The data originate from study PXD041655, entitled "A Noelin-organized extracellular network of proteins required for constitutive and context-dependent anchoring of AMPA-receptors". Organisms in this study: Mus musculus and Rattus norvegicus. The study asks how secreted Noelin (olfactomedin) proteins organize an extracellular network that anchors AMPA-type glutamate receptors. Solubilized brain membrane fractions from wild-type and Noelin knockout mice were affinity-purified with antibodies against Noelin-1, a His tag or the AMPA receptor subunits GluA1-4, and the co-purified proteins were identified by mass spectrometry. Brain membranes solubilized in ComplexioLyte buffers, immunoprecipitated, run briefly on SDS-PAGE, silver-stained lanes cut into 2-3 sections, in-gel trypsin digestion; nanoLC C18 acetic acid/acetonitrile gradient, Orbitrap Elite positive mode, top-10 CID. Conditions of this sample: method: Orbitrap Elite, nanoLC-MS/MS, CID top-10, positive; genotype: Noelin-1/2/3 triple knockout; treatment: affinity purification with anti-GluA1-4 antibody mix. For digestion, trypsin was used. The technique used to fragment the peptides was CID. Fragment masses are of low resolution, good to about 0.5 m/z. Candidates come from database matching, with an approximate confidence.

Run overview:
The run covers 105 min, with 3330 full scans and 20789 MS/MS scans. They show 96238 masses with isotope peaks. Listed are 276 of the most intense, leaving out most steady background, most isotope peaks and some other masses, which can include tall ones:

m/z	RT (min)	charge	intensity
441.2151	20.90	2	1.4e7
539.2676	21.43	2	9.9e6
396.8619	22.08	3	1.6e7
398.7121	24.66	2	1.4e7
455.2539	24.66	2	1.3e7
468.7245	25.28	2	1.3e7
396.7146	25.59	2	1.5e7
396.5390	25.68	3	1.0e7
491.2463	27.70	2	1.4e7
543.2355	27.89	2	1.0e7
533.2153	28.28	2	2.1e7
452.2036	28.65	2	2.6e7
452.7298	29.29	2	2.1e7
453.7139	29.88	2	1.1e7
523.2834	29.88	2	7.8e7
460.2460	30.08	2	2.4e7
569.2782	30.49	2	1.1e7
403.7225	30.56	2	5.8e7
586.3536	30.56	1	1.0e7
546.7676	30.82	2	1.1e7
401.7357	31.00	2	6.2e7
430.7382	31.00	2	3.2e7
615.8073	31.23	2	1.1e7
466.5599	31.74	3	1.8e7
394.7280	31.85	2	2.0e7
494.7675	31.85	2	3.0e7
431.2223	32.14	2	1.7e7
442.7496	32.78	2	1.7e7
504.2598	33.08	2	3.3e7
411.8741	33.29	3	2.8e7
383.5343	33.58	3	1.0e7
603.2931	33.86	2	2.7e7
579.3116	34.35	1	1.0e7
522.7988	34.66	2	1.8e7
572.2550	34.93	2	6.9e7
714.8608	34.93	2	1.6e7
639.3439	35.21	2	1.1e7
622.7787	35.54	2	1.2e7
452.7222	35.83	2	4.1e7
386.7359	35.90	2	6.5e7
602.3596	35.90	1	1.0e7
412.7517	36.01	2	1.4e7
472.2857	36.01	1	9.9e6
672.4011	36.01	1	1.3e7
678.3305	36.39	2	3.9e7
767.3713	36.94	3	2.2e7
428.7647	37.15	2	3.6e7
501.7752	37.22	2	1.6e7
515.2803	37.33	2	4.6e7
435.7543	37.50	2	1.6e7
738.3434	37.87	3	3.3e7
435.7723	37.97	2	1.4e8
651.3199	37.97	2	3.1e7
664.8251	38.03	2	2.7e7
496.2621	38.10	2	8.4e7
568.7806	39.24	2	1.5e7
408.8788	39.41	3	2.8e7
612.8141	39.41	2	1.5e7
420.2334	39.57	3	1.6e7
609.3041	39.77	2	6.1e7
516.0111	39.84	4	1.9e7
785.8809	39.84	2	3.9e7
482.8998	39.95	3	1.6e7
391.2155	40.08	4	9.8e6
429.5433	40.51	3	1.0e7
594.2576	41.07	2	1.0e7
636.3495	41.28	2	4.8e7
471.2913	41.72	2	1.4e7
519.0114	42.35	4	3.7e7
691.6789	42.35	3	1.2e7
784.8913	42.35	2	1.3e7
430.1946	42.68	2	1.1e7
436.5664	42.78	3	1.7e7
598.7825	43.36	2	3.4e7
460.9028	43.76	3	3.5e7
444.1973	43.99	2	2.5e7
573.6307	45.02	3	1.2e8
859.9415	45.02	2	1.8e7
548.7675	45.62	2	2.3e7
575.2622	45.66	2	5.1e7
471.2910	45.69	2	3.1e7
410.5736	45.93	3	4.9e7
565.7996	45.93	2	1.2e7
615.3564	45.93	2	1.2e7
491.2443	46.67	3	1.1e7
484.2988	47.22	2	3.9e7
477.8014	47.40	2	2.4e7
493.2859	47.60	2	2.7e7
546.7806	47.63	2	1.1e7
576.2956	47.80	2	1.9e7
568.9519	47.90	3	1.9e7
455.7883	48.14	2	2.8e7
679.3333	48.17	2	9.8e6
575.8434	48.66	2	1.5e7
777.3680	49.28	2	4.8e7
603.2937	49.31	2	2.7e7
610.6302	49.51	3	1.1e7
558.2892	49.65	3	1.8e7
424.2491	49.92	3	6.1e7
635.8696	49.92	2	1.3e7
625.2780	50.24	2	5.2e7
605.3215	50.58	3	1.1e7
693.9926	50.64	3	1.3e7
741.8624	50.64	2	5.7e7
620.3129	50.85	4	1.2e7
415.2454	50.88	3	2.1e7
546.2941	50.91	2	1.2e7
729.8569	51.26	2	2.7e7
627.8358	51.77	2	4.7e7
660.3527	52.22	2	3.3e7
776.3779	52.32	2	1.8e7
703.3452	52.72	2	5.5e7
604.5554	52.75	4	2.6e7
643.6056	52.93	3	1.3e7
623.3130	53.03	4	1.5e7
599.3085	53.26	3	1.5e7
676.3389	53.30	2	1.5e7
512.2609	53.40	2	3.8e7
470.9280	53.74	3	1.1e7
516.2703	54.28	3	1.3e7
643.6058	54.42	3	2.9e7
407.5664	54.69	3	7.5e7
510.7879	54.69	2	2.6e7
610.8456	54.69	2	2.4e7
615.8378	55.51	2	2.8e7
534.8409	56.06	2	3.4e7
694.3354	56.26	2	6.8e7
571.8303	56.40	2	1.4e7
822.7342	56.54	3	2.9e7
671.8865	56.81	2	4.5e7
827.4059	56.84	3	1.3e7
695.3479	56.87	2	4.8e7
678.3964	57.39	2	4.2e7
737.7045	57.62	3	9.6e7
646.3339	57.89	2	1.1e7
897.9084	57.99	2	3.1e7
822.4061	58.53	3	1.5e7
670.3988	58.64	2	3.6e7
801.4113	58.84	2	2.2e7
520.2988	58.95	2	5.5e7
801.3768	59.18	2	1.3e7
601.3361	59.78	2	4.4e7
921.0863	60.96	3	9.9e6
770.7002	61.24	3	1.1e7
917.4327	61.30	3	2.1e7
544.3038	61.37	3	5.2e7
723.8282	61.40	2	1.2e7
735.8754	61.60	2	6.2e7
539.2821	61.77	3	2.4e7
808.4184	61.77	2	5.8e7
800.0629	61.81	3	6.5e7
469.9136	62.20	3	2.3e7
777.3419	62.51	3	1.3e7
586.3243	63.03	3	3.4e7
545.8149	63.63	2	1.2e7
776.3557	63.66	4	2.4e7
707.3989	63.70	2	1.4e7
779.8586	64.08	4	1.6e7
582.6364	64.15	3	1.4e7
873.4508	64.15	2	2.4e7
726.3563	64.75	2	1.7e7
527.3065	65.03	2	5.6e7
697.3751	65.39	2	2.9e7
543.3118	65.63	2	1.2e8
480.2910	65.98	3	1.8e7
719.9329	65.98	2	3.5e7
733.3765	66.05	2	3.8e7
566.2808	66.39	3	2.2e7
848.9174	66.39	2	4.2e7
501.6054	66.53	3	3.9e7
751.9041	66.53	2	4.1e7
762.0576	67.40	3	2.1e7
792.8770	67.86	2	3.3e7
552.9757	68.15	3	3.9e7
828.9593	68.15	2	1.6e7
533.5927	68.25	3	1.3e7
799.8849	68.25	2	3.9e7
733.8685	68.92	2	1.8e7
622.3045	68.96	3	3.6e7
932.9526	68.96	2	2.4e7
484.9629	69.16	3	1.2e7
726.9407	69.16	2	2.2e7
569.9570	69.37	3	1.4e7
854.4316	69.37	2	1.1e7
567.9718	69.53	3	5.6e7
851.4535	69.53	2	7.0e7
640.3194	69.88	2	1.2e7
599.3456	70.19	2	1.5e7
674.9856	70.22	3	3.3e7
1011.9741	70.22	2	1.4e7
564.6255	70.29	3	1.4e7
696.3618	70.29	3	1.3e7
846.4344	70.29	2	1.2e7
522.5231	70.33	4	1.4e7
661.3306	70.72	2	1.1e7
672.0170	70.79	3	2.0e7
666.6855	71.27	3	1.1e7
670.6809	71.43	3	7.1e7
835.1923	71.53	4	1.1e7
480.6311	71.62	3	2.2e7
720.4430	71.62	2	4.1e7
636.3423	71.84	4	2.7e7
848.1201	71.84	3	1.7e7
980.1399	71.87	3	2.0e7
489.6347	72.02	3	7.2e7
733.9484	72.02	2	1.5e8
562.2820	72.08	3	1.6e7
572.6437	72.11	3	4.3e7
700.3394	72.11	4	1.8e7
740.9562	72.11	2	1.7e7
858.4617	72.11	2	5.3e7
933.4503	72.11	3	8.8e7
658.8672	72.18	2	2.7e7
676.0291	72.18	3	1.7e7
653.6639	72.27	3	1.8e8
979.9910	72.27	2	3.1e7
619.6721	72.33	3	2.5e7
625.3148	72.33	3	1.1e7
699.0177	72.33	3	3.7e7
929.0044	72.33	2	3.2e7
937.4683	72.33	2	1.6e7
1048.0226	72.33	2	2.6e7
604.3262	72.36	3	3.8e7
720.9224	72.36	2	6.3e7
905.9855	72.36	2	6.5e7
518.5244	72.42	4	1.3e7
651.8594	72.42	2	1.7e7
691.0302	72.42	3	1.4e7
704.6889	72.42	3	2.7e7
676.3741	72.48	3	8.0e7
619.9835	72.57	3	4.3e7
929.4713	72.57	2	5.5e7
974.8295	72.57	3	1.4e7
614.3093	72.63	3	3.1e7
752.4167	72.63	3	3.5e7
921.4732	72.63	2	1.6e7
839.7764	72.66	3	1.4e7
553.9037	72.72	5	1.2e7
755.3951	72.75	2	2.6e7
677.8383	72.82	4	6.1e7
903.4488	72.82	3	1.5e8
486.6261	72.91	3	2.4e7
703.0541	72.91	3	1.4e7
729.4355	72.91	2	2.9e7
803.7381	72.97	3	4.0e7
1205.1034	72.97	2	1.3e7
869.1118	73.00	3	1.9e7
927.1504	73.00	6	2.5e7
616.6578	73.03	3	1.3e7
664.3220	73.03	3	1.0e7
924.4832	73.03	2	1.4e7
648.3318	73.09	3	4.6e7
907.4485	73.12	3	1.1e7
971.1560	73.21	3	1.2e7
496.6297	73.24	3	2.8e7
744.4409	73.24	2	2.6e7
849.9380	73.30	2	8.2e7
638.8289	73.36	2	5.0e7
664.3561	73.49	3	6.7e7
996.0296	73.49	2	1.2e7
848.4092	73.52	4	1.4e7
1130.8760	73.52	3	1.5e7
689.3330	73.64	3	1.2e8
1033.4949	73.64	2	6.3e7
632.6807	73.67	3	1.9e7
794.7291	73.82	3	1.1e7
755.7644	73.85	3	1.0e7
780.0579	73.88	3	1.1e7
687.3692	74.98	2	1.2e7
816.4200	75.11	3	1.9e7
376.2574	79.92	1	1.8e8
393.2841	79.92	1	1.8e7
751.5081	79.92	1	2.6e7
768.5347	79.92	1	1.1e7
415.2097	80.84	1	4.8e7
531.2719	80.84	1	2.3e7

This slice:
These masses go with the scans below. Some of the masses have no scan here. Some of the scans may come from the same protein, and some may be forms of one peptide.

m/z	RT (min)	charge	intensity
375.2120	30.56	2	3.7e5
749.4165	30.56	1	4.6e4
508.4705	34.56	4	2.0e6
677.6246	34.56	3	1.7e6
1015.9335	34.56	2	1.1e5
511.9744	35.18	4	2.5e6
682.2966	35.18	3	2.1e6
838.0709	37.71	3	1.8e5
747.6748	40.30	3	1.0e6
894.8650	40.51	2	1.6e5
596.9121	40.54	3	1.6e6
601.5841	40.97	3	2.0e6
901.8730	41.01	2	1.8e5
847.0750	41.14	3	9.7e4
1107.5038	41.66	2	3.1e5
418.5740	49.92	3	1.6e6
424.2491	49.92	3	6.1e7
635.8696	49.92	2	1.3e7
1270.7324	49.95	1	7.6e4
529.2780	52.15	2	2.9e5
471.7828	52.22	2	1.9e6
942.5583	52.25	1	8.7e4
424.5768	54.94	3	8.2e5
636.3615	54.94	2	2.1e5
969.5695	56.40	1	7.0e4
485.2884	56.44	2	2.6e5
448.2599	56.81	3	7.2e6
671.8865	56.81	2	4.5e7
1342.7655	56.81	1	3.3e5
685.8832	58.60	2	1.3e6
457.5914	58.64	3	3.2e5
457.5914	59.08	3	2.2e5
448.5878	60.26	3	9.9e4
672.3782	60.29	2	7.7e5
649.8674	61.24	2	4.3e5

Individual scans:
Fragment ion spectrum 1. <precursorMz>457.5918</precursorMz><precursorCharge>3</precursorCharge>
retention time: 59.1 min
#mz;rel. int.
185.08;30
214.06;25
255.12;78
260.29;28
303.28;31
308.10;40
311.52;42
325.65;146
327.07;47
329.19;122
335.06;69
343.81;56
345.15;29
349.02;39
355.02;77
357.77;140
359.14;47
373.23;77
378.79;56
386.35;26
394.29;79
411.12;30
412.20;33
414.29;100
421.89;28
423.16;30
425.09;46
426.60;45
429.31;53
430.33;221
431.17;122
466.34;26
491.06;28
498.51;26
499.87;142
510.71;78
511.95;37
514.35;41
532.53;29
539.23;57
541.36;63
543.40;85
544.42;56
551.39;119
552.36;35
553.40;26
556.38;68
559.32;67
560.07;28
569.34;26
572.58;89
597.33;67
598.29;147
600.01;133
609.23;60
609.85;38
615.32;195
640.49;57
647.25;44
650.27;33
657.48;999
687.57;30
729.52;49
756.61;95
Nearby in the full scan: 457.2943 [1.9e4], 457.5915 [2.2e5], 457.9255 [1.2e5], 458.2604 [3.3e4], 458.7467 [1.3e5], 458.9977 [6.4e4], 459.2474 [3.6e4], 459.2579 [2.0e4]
Labelled peaks: 657.48 (y6), 430.33 (y4), 615.32 (b7), 598.29 (b7-NH3), 499.87 (y10^2+), 357.77 (b8^2+), 600.01 (y12^2+), 329.19 (y6^2+), 414.29 (y8^2+), 756.61 (y7), 543.40 (y5), 373.23 (b4), 640.49 (y6-NH3), 378.79 (y7^2+), 260.29 (y2)
Peptide candidates:
1) GS(+27.99)SLGNAVNLAVLK, 40%
2) (+27.99)-GSSLGNAVNLAVLK, 40%
3) GSS(+27.99)LGNAVNLAVLK, 10%
Protein: Glutamate receptor 2 (Gria2, P23819) (or a close relative)

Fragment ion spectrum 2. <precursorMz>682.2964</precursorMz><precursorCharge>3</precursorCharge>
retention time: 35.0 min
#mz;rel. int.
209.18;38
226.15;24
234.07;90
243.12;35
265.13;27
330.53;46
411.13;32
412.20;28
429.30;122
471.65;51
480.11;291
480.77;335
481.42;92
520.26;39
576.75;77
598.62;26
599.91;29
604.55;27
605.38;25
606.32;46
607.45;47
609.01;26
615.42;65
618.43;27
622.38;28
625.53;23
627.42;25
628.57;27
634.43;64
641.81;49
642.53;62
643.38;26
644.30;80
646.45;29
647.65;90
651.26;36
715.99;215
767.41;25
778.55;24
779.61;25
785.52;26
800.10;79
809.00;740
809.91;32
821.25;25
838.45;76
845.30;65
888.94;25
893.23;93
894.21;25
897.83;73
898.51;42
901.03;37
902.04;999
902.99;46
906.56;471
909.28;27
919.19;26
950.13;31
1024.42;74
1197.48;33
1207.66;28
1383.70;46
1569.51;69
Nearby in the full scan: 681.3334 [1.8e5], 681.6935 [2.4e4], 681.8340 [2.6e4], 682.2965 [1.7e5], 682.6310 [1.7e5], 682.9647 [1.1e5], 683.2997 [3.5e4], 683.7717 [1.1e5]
Labelled peaks: 902.04 (y16^2+), 809.00 (y15^2+), 906.56 (b16^2+), 715.99 (y14^2+), 429.30 (b3), 893.23 (y16-H2O^2+ or b6), 234.07 (y2), 644.30 (y17^3+), 576.75 (y12^2+), 838.45 (y9), 1024.42 (y11), 615.42 (b4), 634.43 (y13^2+), 607.45 (y7), 520.26 (y6), 243.12 (b2), 950.13 (b17^2+), 1207.66 (b9), 604.55 (b9^2+), 778.55 (b5), 226.15 (b2-NH3)
Peptide candidates:
1) NKWWYDKGEC(+71.04)GSGGGDSK, 75%
2) anything else, 25%
Protein: Glutamate receptor 2 (Gria2, P23819) (or a close relative), if the peptide is right

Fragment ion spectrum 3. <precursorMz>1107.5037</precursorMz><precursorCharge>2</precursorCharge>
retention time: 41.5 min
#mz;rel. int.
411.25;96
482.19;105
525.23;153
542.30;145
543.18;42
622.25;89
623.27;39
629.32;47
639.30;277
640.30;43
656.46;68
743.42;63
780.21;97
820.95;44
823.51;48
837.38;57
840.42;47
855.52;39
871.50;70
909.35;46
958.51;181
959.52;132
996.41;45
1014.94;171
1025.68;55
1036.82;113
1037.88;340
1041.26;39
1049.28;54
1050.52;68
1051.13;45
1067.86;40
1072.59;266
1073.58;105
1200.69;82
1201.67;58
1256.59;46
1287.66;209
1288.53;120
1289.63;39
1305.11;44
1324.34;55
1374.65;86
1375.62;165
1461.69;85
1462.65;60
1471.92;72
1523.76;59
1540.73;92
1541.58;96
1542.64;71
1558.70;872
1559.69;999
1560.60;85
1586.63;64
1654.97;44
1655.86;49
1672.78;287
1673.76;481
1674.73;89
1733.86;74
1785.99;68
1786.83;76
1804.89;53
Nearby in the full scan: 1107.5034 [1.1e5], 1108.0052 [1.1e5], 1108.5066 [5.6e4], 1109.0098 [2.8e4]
Labelled peaks: 1559.69 (y14 M+1), 1558.70 (y14), 1672.78 (y15), 639.30 (b6-NH3), 1072.59 (y9), 1287.66 (y11), 958.51 (y8), 1014.94 (y18^2+), 525.23 (b5-NH3), 542.30 (b5), 959.52 (y8 M+1), 1288.53 (y11 M+1), 482.19 (y4), 1073.58 (y9 M+1), 780.21 (y14^2+), 411.25 (y3), 1540.73 (y14-H2O), 1374.65 (y12), 1461.69 (y13), 1200.69 (y10), 871.50 (y7), 656.46 (b6), 1050.52 (y19^2+), 743.42 (y6), 1462.65 (y13 M+1), 1201.67 (y10 M+1), 1655.86 (y15-NH3), 823.51 (b8-NH3), 840.42 (b8), 629.32 (y5), 909.35 (b9-H2O), 1256.59 (b12), 996.41 (b10-H2O), 640.30 (b6-NH3 M+1), 543.18 (b5 M+1)
Peptide candidates:
1) NAQ(+0.98)NINPSSSQNSQNFATYK, 45%
2) NAQN(+0.98)INPSSSQNSQNFATYK, 35%
3) N(+0.98)AQNINPSSSQNSQNFATYK, 15%
Protein: Glutamate receptor 2 (Gria2, P23819)

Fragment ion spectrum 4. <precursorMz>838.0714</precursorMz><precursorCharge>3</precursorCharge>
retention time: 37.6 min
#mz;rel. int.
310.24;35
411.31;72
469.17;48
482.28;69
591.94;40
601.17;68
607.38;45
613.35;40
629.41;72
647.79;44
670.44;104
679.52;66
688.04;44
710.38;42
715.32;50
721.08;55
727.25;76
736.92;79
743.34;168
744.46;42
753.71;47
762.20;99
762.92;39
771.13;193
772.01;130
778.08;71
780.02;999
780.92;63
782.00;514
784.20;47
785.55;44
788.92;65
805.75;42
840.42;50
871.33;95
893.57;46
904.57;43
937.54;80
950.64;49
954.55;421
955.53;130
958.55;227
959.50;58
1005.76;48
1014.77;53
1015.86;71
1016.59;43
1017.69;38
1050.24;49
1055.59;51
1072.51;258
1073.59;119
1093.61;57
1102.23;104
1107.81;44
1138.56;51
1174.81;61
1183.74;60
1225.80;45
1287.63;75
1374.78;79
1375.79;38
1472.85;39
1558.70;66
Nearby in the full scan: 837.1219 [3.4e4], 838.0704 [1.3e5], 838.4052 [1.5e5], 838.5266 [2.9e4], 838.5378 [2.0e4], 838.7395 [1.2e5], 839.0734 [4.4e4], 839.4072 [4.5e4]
Labelled peaks: 780.02 (y14^2+), 954.55 (b9), 1072.51 (y9), 958.55 (y8), 771.13 (y14-H2O^2+), 743.34 (y6), 955.53 (b9 M+1), 1073.59 (y9 M+1), 1102.23 (b21^2+), 871.33 (y7), 937.54 (b9-NH3), 1374.78 (y12), 1287.63 (y11), 411.31 (y3), 629.41 (y5), 778.08 (b15^2+), 482.28 (y4), 1558.70 (y14), 959.50 (y8 M+1), 721.08 (b14^2+), 1055.59 (y9-NH3), 1138.56 (b11), 840.42 (b8), 893.57 (y16^2+), 1225.80 (b12), 688.04 (y12^2+), 1107.81 (y20^2+), 744.46 (y6 M+1), 710.38 (b7-NH3), 613.35 (b12^2+), 1375.79 (y12 M+1), 310.24 (y2)
Peptide candidates:
1) VAKNAQN(+0.98)INPSSSQNSQNFATYK, 35%
2) VAKN(+0.98)AQNINPSSSQNSQNFATYK, 35%
3) VAKNAQ(+0.98)NINPSSSQNSQNFATYK, 25%
Protein: Glutamate receptor 2 (Gria2, P23819)

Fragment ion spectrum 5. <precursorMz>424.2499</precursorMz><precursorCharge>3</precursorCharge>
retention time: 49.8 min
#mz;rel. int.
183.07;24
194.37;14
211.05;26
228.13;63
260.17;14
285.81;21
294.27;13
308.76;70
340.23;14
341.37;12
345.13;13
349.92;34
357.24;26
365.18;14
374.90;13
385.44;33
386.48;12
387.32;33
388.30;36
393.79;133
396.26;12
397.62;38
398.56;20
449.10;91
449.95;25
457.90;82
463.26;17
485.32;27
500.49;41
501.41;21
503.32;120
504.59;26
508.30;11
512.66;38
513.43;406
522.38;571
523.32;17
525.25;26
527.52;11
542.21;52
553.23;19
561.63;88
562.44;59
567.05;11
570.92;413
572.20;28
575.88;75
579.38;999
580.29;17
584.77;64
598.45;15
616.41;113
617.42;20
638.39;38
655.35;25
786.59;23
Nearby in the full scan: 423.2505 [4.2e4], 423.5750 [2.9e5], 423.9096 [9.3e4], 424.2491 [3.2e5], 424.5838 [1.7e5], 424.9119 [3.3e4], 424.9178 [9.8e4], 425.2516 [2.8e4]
Labelled peaks: 579.38 (y10^2+), 522.38 (y9^2+), 513.43 (y9-H2O^2+), 393.79 (y7^2+), 503.32 (y4), 616.41 (y5), 449.10 (y8-H2O^2+ or y8-NH3^2+), 457.90 (y8^2+), 308.76 (y5^2+), 228.13 (b2), 542.21 (b5), 388.30 (y3), 357.24 (b3), 525.25 (b5-NH3), 655.35 (b6), 786.59 (y7), 617.42 (y5 M+1)
Peptide candidates:
1) LNEQGLLDKLK, 99%
Protein: Glutamate receptor 2 (Gria2, P23819) (or a close relative)

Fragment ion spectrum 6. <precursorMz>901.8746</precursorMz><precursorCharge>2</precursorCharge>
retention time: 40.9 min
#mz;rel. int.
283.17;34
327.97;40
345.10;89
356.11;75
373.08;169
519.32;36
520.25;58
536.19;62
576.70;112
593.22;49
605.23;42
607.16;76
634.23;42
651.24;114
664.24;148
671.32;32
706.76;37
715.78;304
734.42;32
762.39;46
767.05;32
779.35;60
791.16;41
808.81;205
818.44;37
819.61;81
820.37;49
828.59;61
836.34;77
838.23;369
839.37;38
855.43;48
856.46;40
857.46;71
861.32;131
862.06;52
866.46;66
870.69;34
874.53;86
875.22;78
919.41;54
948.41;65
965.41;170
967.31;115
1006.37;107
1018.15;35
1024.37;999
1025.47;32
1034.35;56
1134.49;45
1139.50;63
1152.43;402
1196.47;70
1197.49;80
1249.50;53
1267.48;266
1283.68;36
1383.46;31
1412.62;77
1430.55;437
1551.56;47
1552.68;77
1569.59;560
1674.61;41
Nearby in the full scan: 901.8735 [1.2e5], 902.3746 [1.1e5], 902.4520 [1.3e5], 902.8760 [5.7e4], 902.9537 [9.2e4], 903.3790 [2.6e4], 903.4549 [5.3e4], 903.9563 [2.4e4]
Labelled peaks: 1024.37 (y11), 1569.59 (b14), 1430.55 (y14), 1152.43 (y12), 838.23 (y9), 715.78 (y14^2+), 1267.48 (y13), 808.81 (y15^2+), 965.41 (b7), 373.08 (b2), 664.24 (y8), 967.31 (y10), 651.24 (b4), 576.70 (y12^2+), 1006.37 (y11-H2O), 345.10 (a2), 1412.62 (y14-H2O), 836.34 (b6), 1552.68 (b14-NH3), 607.16 (y7), 356.11 (b2-NH3), 1196.47 (b9), 948.41 (b7-NH3), 1139.50 (b8), 536.19 (b3), 779.35 (b5), 520.25 (y6), 1249.50 (y13-H2O), 1551.56 (b14-H2O), 762.39 (b5-NH3), 1134.49 (y12-H2O), 839.37 (y9 M+1), 818.44 (b6-H2O), 706.76 (y14-H2O^2+), 1025.47 (y11 M+1)
Peptide candidates:
1) WWYDKGEC(+71.04)GSGGGDSK, 90%
Protein: Glutamate receptor 2 (Gria2, P23819) (or a close relative)

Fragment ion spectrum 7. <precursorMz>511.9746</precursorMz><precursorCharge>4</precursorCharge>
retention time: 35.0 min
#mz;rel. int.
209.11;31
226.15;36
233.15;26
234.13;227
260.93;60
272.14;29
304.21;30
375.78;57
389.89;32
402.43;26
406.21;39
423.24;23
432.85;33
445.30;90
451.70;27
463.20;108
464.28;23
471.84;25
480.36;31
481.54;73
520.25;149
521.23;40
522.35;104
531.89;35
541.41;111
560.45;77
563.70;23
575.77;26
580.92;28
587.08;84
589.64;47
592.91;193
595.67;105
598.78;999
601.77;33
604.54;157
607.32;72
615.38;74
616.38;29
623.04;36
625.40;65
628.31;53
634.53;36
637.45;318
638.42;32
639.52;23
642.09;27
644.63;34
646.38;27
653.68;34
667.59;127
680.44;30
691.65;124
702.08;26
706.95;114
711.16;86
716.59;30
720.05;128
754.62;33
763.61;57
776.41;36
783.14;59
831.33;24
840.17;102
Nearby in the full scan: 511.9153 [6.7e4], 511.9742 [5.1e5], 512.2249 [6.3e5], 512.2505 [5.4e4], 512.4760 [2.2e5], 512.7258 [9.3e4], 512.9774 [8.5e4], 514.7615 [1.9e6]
Labelled peaks: nothing assigned
Peptide candidates: unidentified

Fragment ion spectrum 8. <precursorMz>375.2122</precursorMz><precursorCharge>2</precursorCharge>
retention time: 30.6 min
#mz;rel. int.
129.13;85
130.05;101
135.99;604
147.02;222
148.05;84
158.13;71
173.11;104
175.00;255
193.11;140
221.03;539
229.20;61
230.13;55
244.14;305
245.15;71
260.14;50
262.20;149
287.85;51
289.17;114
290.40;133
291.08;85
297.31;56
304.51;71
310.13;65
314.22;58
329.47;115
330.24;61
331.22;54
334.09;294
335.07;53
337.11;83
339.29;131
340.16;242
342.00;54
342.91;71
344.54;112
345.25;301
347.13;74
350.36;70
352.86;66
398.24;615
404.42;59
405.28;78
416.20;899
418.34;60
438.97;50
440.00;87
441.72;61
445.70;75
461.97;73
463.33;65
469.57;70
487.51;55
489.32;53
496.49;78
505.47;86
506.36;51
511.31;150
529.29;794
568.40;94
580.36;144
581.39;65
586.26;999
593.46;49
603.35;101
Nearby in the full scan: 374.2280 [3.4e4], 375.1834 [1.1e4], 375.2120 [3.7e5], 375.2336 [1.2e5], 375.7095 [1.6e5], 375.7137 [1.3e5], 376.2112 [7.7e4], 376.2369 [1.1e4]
Labelled peaks: 586.26 (y6), 416.20 (y4), 529.29 (y5), 221.03 (b2), 244.14 (y2), 345.25 (y3), 334.09 (b3), 147.02 (y1), 511.31 (y5-H2O), 193.11 (a2), 130.05 (y1-NH3), 603.35 (b6), 129.13 (y1-H2O), 405.28 (b4)
Peptide candidates:
1) YGIATPK, 99%
Protein: Glutamate receptor 2 (Gria2, P23819) (or a close relative)

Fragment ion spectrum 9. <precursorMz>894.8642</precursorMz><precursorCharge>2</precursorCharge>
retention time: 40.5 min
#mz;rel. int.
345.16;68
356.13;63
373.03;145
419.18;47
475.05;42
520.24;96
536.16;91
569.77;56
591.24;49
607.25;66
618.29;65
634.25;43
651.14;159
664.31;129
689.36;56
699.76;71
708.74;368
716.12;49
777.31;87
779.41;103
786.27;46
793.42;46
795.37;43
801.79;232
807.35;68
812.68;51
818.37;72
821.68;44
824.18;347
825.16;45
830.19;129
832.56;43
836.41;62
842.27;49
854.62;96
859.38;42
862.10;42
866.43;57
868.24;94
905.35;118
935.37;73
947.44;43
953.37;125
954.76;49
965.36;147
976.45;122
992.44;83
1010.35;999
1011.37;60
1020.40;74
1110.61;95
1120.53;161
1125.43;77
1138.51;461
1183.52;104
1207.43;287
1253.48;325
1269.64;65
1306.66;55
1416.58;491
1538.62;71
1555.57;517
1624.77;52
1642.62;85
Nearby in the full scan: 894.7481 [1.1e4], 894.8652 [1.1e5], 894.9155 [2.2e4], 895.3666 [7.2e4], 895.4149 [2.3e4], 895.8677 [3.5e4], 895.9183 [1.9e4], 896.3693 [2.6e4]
Against scan 6, the neutral mass is about 14.02 Da lighter. Shared peaks include that scan's b3, b4, b5, b6, b7, y6, y7 and y8. Shifted by that mass: scan 6's b8 to 1125.43, b14 to 1555.57, y9 to 824.18, y10 to 953.37, y11 to 1010.35.
Labelled peaks: 1010.35 (y11), 1555.57 (b14), 1416.58 (y14), 1138.51 (y12), 708.74 (y14^2+), 824.18 (y9), 1253.48 (y13), 801.79 (y15^2+), 1120.53 (y12-H2O), 651.14 (b4), 965.36 (b7), 373.03 (b2), 664.31 (y8), 953.37 (y10), 779.41 (b5), 520.24 (y6), 536.16 (b3), 1642.62 (b15), 992.44 (y11-H2O), 1125.43 (b8), 935.37 (y10-H2O), 818.37 (b6-H2O), 699.76 (y14-H2O^2+), 1538.62 (b14-NH3), 345.16 (a2), 807.35 (y9-NH3), 607.25 (y7), 618.29 (y13-H2O^2+), 356.13 (b2-NH3), 836.41 (b6), 1011.37 (y11 M+1), 569.77 (y12^2+), 825.16 (y9 M+1), 947.44 (b7-H2O), 634.25 (b4-NH3)
Peptide candidates:
1) WWYDKGEC(+57.02)GSGGGDSK, 99%
Protein: Glutamate receptor 2 (Gria2, P23819) (or a close relative)

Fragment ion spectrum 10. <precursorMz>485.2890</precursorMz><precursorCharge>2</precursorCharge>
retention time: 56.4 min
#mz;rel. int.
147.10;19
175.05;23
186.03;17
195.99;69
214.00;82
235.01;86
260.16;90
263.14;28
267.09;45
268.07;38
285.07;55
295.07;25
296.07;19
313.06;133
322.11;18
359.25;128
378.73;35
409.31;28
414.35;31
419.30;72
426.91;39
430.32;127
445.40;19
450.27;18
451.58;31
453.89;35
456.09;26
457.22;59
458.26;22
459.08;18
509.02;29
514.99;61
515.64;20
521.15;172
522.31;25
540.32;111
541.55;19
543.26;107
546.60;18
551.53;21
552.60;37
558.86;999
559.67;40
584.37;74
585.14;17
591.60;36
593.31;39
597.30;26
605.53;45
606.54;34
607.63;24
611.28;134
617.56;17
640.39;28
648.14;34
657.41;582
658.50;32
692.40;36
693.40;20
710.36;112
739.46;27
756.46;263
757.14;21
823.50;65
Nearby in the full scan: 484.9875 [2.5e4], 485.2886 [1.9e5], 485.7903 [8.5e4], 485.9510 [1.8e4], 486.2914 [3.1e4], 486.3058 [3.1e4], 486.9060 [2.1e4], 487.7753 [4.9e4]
Labelled peaks: 657.41 (y6), 756.46 (y7), 611.28 (b6), 313.06 (b3), 359.25 (y3), 430.32 (y4), 710.36 (b7), 540.32 (b5), 543.26 (y5), 260.16 (y2), 214.00 (b2), 195.99 (b2-H2O), 823.50 (b8), 285.07 (a3), 593.31 (b6-H2O), 692.40 (b7-H2O), 378.73 (y7^2+), 658.50 (y6 M+1), 640.39 (y6-NH3), 739.46 (y7-NH3), 295.07 (b3-H2O), 147.10 (y1), 186.03 (a2)
Peptide candidates:
1) (+27.99)-NAVNLAVLK, 85%
2) anything else, 15%
Protein: Glutamate receptor 2 (Gria2, P23819) (or a close relative)

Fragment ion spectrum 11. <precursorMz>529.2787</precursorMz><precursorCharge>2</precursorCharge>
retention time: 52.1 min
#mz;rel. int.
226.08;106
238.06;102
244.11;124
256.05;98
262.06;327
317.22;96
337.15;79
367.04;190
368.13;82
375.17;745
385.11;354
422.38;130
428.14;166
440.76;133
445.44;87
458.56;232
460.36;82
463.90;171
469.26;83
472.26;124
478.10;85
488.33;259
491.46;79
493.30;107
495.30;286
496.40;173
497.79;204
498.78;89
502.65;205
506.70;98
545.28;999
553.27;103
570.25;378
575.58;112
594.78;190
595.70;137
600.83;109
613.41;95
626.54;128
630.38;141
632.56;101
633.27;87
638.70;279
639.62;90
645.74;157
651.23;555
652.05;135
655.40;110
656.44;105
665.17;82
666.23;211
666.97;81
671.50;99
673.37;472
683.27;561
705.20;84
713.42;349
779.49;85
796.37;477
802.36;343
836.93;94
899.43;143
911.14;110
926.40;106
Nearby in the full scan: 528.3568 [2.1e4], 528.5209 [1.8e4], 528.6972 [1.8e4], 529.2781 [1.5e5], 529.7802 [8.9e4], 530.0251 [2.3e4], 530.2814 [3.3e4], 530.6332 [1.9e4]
Labelled peaks: 545.28 (y5), 375.17 (y3), 683.27 (b6), 796.37 (b7), 673.37 (y6), 570.25 (b5), 385.11 (b3), 802.36 (y7), 262.06 (y2), 488.33 (y4), 666.23 (b6-NH3), 367.04 (b3-H2O), 899.43 (y8-NH3), 244.11 (y2-H2O), 238.06 (b2-H2O), 256.05 (b2), 337.15 (y6^2+)
Peptide candidates:
1) (+27.99)-LNEQGLLDK, 90%
Protein: Glutamate receptor 2 (Gria2, P23819) (or a close relative)

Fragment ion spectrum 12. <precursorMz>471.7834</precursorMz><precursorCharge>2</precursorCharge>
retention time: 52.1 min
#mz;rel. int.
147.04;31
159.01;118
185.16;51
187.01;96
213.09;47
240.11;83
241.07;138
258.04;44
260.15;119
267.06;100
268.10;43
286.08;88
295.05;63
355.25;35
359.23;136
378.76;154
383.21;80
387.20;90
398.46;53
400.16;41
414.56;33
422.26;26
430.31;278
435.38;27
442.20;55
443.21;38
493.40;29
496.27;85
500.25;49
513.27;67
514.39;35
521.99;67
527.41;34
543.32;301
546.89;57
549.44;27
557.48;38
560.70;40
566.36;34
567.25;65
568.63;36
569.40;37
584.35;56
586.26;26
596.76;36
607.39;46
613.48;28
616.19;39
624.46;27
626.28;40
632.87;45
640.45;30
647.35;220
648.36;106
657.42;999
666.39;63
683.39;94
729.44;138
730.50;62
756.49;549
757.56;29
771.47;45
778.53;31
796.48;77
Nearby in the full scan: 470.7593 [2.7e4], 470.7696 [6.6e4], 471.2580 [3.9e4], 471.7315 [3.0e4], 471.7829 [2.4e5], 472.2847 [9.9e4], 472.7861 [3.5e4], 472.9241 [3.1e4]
Compared with scan 10, the neutral mass is about 27.01 Da lighter. The peaks in common include scan 10's y1, y2, y3, y4, y5, y6, y7 and y7^2+. Moved by the same mass: that scan's b2 to 187.01, b3 to 286.08, b5 to 513.27, b6 to 584.35, b7 to 683.39.
Labelled peaks: 657.42 (y6), 756.49 (y7), 543.32 (y5), 430.31 (y4), 378.76 (y7^2+), 359.23 (y3), 260.15 (y2), 159.01 (a2), 187.01 (b2), 683.39 (b7), 286.08 (b3), 496.27 (b5-NH3), 383.21 (b4-NH3), 796.48 (b8), 513.27 (b5), 567.25 (b6-NH3), 666.39 (b7-NH3), 584.35 (b6), 258.04 (a3), 400.16 (b4), 566.36 (b6-H2O), 778.53 (b8-H2O), 147.04 (y1), 757.56 (y7 M+1)
Peptide candidates:
1) N(+0.98)AVNLAVLK, 95%
Protein: Glutamate receptor 2 (Gria2, P23819) (or a close relative)

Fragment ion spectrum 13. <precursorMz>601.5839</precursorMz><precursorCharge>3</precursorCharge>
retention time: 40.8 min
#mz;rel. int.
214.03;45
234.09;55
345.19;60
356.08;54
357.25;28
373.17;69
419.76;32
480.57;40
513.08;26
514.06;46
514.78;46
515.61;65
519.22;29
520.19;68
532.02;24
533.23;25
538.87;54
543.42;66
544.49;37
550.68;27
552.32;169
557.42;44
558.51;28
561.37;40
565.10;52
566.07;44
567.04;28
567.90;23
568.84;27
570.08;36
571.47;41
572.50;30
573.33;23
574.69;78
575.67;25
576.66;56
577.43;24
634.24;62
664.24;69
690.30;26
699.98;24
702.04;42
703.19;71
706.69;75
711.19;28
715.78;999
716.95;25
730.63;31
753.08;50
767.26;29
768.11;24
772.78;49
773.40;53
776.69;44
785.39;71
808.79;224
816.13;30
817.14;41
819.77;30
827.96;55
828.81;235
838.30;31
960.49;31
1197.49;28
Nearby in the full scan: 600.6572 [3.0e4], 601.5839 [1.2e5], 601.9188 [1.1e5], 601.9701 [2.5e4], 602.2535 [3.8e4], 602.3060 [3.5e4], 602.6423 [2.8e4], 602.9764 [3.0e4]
Same neutral mass as scan 6, in a different charge state and at about the same time. Shared peaks include scan 6's b2, y6, y8, y9, y14^2+ and y15^2+.
Labelled peaks: 715.78 (y14^2+), 828.81 (b15^2+), 808.79 (y15^2+), 785.39 (b14^2+), 664.24 (y8), 373.17 (b2), 520.19 (y6), 345.19 (a2), 234.09 (y2), 419.76 (y9^2+), 838.30 (y9)
Peptide candidates:
1) WWYDKGEC(+71.04)GSGGGDSK, 75%
2) anything else, 25%
Protein: Glutamate receptor 2 (Gria2, P23819) (or a close relative), if the peptide is right

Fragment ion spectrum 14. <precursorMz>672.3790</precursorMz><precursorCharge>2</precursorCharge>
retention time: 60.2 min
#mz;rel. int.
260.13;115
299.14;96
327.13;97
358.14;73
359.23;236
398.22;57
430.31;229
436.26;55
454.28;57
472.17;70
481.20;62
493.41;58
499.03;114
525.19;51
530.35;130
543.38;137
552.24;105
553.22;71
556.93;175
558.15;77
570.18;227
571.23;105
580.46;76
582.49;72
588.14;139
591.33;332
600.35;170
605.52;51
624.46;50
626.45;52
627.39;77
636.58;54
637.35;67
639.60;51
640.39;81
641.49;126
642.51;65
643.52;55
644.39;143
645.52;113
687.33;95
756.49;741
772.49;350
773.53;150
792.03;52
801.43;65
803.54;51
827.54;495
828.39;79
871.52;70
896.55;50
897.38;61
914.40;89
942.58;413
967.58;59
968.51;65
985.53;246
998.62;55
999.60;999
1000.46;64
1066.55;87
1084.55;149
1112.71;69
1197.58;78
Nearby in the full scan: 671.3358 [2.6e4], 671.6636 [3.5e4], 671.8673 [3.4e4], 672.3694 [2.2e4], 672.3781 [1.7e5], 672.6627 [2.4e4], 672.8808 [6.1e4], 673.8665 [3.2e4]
Compared with scan 12, the neutral mass is about 401.19 Da heavier. Recurring here: that scan's y2, y3, y4, y5 and y7. Shifted by that mass: that scan's b2 to 588.14 (b7 here), b3 to 687.33 (b8 here), b4 to 801.43 (b9 here), b5 to 914.40 (b10 here), b6 to 985.53 (b11 here).
Labelled peaks: 999.60 (y10), 756.49 (y7), 827.54 (y8), 942.58 (y9), 591.33 (y12-H2O^2+), 985.53 (b11), 359.23 (y3), 430.31 (y4), 570.18 (b7-H2O), 556.93 (y11^2+), 600.35 (y12^2+), 1084.55 (b12), 588.14 (b7), 543.38 (y5), 260.13 (y2), 327.13 (b4-H2O), 687.33 (b8), 914.40 (b10), 1066.55 (b12-H2O), 640.39 (y6-NH3), 828.39 (y8 M+1), 1197.58 (b13), 1112.71 (y11), 801.43 (b9), 968.51 (b11-NH3), 1000.46 (y10 M+1), 897.38 (b10-NH3), 967.58 (b11-H2O), 896.55 (b10-H2O)
Peptide candidates:
1) GSSLGN(+0.98)AVNLAVLK, 98%
Protein: Glutamate receptor 2 (Gria2, P23819) (or a close relative)

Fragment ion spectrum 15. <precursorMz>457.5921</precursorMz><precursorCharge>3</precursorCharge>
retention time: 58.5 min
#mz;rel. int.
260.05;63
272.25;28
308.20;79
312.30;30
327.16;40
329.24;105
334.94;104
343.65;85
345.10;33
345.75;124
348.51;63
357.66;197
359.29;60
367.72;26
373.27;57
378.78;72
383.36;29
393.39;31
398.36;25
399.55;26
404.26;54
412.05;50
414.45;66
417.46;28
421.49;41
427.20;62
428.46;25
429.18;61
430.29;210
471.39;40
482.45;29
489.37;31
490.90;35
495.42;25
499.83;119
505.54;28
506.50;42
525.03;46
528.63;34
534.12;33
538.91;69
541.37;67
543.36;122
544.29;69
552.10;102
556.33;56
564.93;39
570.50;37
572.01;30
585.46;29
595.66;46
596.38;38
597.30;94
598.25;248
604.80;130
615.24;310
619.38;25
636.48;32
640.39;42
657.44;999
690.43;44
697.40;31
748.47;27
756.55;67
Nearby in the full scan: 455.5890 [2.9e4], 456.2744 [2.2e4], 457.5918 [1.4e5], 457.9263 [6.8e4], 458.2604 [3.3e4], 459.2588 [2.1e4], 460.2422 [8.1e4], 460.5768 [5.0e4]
Labelled peaks: 657.44 (y6), 615.24 (b7), 598.25 (b7-NH3), 430.29 (y4), 357.66 (b8^2+), 543.36 (y5), 499.83 (y10^2+), 329.24 (y6^2+), 597.30 (b7-H2O), 756.55 (y7), 260.05 (b3), 359.29 (y3)
Peptide candidates:
1) GSS(+27.99)LGNAVNLAVLK, 30%
2) GS(+27.99)SLGNAVNLAVLK, 25%
3) (+27.99)-GSSLGNAVNLAVLK, 25%
4) anything else, 20%
Protein: Glutamate receptor 2 (Gria2, P23819) (or a close relative)

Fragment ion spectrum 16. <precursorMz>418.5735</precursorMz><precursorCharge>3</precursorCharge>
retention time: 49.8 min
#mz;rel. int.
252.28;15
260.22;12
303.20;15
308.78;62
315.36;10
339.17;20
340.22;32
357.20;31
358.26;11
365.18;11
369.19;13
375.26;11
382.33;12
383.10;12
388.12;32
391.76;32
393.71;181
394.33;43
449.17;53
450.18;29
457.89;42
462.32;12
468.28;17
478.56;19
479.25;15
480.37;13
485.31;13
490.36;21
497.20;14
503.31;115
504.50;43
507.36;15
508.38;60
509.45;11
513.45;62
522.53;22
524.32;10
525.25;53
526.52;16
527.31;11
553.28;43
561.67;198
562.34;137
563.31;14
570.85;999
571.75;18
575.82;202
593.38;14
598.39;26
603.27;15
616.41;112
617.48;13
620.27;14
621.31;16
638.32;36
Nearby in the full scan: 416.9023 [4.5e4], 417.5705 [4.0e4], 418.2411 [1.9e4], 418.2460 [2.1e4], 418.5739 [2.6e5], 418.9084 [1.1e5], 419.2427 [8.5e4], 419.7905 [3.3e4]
Labelled peaks: nothing assigned
Peptide candidates: no confident match

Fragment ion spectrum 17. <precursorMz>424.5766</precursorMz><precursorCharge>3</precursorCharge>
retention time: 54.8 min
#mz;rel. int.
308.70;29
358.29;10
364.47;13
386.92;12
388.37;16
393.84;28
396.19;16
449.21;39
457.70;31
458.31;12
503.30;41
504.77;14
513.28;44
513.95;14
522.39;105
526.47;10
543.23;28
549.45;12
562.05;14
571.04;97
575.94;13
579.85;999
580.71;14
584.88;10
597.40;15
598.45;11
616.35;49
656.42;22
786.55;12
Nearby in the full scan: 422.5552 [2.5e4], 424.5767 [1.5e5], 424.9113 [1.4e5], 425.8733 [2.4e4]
Against scan 5, the neutral mass is about 0.98 Da heavier. Recurring here: scan 5's y4, y5, y5^2+, y7, y7^2+, y8^2+, y9^2+ and y10^2+.
Labelled peaks: 579.85 (y10^2+), 522.39 (y9^2+), 571.04 (y10-H2O^2+), 616.35 (y5), 513.28 (y9-H2O^2+), 503.30 (y4), 457.70 (y8^2+), 308.70 (y5^2+), 393.84 (y7^2+), 543.23 (b5), 656.42 (b6), 786.55 (y7)
Peptide candidates:
1) LN(+0.98)EQGLLDKLK, 95%
Protein: Glutamate receptor 2 (Gria2, P23819) (or a close relative)

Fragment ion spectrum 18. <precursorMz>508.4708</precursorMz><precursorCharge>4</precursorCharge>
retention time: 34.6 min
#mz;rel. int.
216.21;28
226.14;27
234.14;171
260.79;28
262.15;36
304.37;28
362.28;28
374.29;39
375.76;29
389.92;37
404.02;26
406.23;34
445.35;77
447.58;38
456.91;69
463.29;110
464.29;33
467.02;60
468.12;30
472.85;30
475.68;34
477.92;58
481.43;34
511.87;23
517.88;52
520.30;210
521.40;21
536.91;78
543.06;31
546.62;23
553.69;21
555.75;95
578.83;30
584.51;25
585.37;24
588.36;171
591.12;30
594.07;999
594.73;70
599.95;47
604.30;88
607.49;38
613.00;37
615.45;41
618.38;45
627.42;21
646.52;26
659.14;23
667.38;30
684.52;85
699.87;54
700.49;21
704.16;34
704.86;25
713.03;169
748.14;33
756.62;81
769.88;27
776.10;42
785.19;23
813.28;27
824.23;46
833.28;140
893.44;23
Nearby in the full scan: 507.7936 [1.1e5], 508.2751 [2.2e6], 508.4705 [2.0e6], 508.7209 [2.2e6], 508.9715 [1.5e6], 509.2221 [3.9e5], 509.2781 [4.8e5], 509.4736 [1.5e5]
Compared with scan 9, this peptide measures about 242.14 Da heavier. Recurring here: that scan's y6. Moved by the same mass: scan 9's b2 to 615.45 (b4 here), b4 to 893.44 (b6 here).
Labelled peaks: 594.07 (b16-H2O^3+), 520.30 (y6), 234.14 (y2), 713.03 (b11^2+), 833.28 (b15-H2O^2+ or b15-NH3^2+), 463.29 (y5), 604.30 (b9^2+), 684.52 (b10^2+), 756.62 (b12^2+), 615.45 (b4), 406.23 (y4), 464.29 (y5 M+1), 893.44 (b6), 521.40 (y6 M+1)
Peptide candidates:
1) NKWWYDKGEC(+57.02)GSGGGDSK, 99%
Protein: Glutamate receptor 2 (Gria2, P23819) (or a close relative)

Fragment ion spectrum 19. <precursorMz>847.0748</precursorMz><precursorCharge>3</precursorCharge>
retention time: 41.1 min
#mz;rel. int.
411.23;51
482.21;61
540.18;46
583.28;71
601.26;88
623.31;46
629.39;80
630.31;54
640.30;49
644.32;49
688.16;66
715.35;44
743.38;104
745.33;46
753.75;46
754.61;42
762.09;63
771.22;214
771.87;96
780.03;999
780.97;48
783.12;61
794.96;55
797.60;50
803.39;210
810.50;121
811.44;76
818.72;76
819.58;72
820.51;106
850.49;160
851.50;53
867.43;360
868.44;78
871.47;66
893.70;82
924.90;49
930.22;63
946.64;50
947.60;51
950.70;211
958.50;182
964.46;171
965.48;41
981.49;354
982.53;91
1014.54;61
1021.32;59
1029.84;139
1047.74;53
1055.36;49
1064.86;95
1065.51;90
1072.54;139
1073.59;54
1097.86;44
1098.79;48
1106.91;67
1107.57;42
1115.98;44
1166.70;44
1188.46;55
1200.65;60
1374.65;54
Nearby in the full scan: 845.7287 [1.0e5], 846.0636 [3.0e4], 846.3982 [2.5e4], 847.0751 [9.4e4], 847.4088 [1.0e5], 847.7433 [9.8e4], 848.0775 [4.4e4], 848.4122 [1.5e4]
Labelled peaks: 780.03 (y14^2+), 867.43 (b8), 981.49 (b9), 950.70 (y17^2+), 958.50 (y8), 964.46 (b9-NH3), 850.49 (b8-NH3), 1029.84 (b19^2+), 1072.54 (y9), 743.38 (y6), 1064.86 (b20^2+), 982.53 (b9 M+1), 601.26 (y10^2+), 893.70 (y16^2+), 629.39 (y5), 868.44 (b8 M+1), 583.28 (b11^2+), 871.47 (y7), 482.21 (y4), 1014.54 (y18^2+), 1200.65 (y10), 1374.65 (y12), 1073.59 (y9 M+1), 851.50 (b8-NH3 M+1), 411.23 (y3), 640.30 (b6), 644.32 (y11^2+), 623.31 (b6-NH3), 965.48 (b9-NH3 M+1)
Peptide candidates:
1) (+27.99)-VAKNAQNINPSSSQNSQNFATYK, 45%
2) VAK(+27.99)NAQNINPSSSQNSQNFATYK, 40%
3) anything else, 15%
Protein: Glutamate receptor 2 (Gria2, P23819), if the peptide is right

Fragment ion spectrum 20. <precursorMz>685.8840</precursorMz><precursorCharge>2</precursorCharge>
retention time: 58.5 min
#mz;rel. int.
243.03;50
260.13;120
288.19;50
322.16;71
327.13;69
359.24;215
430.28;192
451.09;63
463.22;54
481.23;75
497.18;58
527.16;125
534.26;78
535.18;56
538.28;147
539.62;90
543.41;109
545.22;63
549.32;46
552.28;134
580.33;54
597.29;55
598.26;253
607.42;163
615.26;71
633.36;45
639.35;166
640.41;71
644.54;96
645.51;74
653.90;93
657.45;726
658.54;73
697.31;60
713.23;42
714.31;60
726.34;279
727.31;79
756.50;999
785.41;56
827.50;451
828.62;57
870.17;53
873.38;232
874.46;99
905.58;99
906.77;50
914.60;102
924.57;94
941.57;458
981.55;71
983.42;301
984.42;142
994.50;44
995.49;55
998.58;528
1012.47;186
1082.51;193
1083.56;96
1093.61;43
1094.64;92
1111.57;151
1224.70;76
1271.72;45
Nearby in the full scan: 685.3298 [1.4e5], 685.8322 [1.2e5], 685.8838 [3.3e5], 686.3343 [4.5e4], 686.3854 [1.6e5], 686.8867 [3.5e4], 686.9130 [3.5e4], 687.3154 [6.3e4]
Labelled peaks: 756.50 (y7), 657.45 (y6), 998.58 (y10), 941.57 (y9), 827.50 (y8), 598.26 (b7-NH3), 359.24 (y3), 430.28 (y4 or b5), 1012.47 (b11), 639.35 (y6-H2O), 1111.57 (b12), 527.16 (b6-NH3), 260.13 (b3 or y2), 543.41 (y5), 924.57 (y9-NH3), 1094.64 (y11-NH3 or b12-NH3), 1224.70 (b13), 658.54 (y6 M+1), 981.55 (y10-NH3), 615.26 (b7), 697.31 (b8-NH3), 714.31 (b8), 828.62 (y8 M+1), 995.49 (b11-NH3), 597.29 (b7-H2O), 994.50 (b11-H2O)
Peptide candidates:
1) GS(+27.99)SLGNAVNLAVLK, 40%
2) GSS(+27.99)LGNAVNLAVLK, 30%
3) anything else, 30%
Protein: Glutamate receptor 2 (Gria2, P23819) (or a close relative), if the peptide is right

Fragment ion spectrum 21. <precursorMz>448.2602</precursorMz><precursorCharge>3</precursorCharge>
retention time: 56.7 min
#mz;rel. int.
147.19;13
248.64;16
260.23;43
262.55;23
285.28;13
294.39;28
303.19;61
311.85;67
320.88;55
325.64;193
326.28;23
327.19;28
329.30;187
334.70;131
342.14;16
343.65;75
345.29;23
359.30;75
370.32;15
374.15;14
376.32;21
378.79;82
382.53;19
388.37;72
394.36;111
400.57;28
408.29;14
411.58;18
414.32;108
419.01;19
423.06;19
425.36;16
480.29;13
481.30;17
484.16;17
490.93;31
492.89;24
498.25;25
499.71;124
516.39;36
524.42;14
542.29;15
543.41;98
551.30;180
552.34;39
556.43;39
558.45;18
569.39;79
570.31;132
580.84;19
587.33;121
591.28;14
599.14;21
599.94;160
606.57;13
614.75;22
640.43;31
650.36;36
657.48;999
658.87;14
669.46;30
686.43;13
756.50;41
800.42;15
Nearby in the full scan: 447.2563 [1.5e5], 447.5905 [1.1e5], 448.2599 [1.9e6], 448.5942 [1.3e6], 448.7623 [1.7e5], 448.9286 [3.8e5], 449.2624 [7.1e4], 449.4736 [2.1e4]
Against scan 14, the neutral mass is about 0.98 Da lighter. The peaks in common include that scan's y2, y3, y5, y7, y11^2+ and y12^2+.
Labelled peaks: 657.48 (y6), 329.30 (y6^2+), 599.94 (y12^2+), 570.31 (b7-NH3), 334.70 (b8-H2O^2+), 499.71 (y10^2+), 587.33 (b7), 414.32 (y8^2+), 543.41 (y5), 378.79 (y7^2+), 359.30 (y3), 260.23 (y2), 756.50 (y7), 556.43 (y11^2+), 516.39 (b6), 640.43 (y6-NH3), 327.19 (b4-H2O), 498.25 (b6-H2O), 492.89 (b11^2+), 345.29 (b4)
Peptide candidates:
1) GSSLGNAVNLAVLK, 99%
Protein: Glutamate receptor 2 (Gria2, P23819) (or a close relative)

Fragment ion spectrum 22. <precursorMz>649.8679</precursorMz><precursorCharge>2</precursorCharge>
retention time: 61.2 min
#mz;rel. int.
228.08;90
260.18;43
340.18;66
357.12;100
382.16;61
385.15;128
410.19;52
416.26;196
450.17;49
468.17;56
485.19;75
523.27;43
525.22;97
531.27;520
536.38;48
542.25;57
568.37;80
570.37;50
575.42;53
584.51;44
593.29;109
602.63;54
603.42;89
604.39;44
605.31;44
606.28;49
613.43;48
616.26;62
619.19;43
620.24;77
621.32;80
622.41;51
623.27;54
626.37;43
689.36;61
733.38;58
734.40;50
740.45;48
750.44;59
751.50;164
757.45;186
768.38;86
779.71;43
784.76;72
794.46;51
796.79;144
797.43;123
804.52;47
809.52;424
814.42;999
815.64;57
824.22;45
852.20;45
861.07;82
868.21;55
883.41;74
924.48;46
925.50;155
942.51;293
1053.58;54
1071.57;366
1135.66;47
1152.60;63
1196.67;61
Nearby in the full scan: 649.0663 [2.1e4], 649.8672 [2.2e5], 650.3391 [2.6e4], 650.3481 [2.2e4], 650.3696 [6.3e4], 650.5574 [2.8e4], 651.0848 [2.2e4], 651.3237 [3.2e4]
Relative to scan 5, the neutral mass is about 27.99 Da heavier. Shared peaks include that scan's b2, b3 and b5. Shifted by that mass, divided by the ion's charge: that scan's y3 to 416.26, y4 to 531.27, y7 to 814.42, y9^2+ to 536.38, y10^2+ to 593.29.
Labelled peaks: 814.42 (y7), 531.27 (y4), 1071.57 (y9), 942.51 (y8), 416.26 (y3), 757.45 (y6), 751.50 (b7-NH3), 925.50 (y8-NH3), 797.43 (y7-NH3), 593.29 (y10^2+), 357.12 (b3), 525.22 (b5-NH3), 228.08 (b2), 768.38 (b7), 485.19 (b4), 883.41 (b8), 340.18 (b3-NH3), 1152.60 (b10), 750.44 (b7-H2O), 542.25 (b5), 468.17 (b4-NH3), 1053.58 (y9-H2O), 536.38 (y9^2+), 924.48 (y8-H2O), 626.37 (y5-H2O), 260.18 (y2)
Peptide candidates:
1) LNEQGLLDK(+27.99)LK, 90%
Protein: Glutamate receptor 2 (Gria2, P23819) (or a close relative)

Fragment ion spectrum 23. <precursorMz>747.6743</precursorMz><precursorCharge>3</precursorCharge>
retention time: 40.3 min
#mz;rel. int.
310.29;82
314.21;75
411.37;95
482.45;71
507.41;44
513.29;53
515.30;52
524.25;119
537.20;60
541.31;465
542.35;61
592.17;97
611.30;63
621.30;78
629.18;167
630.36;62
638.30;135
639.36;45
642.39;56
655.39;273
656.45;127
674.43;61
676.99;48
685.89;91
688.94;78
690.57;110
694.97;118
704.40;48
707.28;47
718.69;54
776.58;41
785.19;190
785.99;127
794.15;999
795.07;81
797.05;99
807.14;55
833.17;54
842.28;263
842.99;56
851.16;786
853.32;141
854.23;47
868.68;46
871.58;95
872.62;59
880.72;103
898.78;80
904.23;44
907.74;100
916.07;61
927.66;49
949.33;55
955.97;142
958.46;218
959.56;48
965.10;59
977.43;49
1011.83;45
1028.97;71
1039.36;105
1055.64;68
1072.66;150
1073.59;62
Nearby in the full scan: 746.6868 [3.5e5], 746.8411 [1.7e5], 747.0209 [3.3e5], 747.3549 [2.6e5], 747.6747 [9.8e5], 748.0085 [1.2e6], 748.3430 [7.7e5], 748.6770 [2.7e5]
Labelled peaks: 794.15 (y14^2+), 851.16 (y15^2+), 541.31 (b5), 655.39 (b6), 958.46 (y8), 629.18 (y5), 1072.66 (y9), 638.30 (b6-NH3), 656.45 (b6 M+1), 524.25 (b5-NH3), 880.72 (b16^2+), 907.74 (y16^2+), 871.58 (y7), 411.37 (y3), 685.89 (b13^2+), 310.29 (y2), 314.21 (b3), 482.45 (y4), 630.36 (y5 M+1), 1073.59 (y9 M+1), 916.07 (b17^2+), 542.35 (b5 M+1), 872.62 (y7 M+1), 642.39 (b12^2+), 807.14 (b15^2+), 959.56 (y8 M+1), 639.36 (b6-NH3 M+1)
Peptide candidates:
1) NAQNINPS(+27.99)SSQNSQNFATYK, 30%
2) NAQNINPSS(+27.99)SQNSQNFATYK, 30%
3) NAQNINPSSS(+27.99)QNSQNFATYK, 30%
Protein: Glutamate receptor 2 (Gria2, P23819)

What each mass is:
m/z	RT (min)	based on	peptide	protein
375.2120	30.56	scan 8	YGIATPK	Gria2 (or a close relative)
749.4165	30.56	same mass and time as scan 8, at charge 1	YGIATPK	Gria2 (or a close relative)
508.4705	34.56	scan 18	NKWWYDKGEC(+57.02)GSGGGDSK	Gria2 (or a close relative)
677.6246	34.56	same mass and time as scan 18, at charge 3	NKWWYDKGEC(+57.02)GSGGGDSK	Gria2 (or a close relative)
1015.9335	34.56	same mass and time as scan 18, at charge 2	NKWWYDKGEC(+57.02)GSGGGDSK	Gria2 (or a close relative)
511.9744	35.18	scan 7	unknown	-
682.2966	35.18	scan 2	NKWWYDKGEC(+71.04)GSGGGDSK (uncertain)	Gria2 (or a close relative), if the peptide is right
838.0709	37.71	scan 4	VAKNAQN(+0.98)INPSSSQNSQNFATYK (site uncertain)	Gria2
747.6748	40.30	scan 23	NAQNINPS(+27.99)SSQNSQNFATYK (site uncertain)	Gria2
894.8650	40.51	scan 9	WWYDKGEC(+57.02)GSGGGDSK	Gria2 (or a close relative)
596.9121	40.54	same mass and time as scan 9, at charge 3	WWYDKGEC(+57.02)GSGGGDSK	Gria2 (or a close relative)
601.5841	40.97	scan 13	WWYDKGEC(+71.04)GSGGGDSK (uncertain)	Gria2 (or a close relative), if the peptide is right
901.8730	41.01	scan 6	WWYDKGEC(+71.04)GSGGGDSK	Gria2 (or a close relative)
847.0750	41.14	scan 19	(+27.99)-VAKNAQNINPSSSQNSQNFATYK (only a guess)	Gria2, if the peptide is right
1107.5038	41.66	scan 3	NAQ(+0.98)NINPSSSQNSQNFATYK (site uncertain)	Gria2
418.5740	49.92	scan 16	unknown	-
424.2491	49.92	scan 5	LNEQGLLDKLK	Gria2 (or a close relative)
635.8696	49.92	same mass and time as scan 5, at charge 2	LNEQGLLDKLK	Gria2 (or a close relative)
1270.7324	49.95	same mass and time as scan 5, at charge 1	LNEQGLLDKLK	Gria2 (or a close relative)
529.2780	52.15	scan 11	(+27.99)-LNEQGLLDK	Gria2 (or a close relative)
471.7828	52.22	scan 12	N(+0.98)AVNLAVLK	Gria2 (or a close relative)
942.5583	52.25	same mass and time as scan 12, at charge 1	N(+0.98)AVNLAVLK	Gria2 (or a close relative)
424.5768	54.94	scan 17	LN(+0.98)EQGLLDKLK	Gria2 (or a close relative)
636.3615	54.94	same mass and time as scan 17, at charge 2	LN(+0.98)EQGLLDKLK	Gria2 (or a close relative)
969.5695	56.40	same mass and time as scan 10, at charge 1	(+27.99)-NAVNLAVLK	Gria2 (or a close relative)
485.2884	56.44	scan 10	(+27.99)-NAVNLAVLK	Gria2 (or a close relative)
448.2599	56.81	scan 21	GSSLGNAVNLAVLK	Gria2 (or a close relative)
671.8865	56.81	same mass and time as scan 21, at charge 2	GSSLGNAVNLAVLK	Gria2 (or a close relative)
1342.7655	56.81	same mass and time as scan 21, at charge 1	GSSLGNAVNLAVLK	Gria2 (or a close relative)
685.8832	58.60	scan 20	GS(+27.99)SLGNAVNLAVLK (only a guess)	Gria2 (or a close relative), if the peptide is right
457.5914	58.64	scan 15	GSS(+27.99)LGNAVNLAVLK (site uncertain)	Gria2 (or a close relative)
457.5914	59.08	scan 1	GS(+27.99)SLGNAVNLAVLK (site uncertain)	Gria2 (or a close relative)
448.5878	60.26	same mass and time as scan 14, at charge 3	GSSLGN(+0.98)AVNLAVLK	Gria2 (or a close relative)
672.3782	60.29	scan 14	GSSLGN(+0.98)AVNLAVLK	Gria2 (or a close relative)
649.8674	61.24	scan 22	LNEQGLLDK(+27.99)LK	Gria2 (or a close relative)

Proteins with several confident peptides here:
- Scans 1, 3, 4, 5, 6, 8, 9, 10, 11, 12, 14, 15, 17, 18, 21, 22 and 23: 9 peptides of Glutamate receptor 2 (Gria2, P23819). These scans cover residues 753-802 and 848-870 of its 883 residues. 7 of the peptides could also come from a close relative. Scans 2, 13, 19 and 20 may belong here too.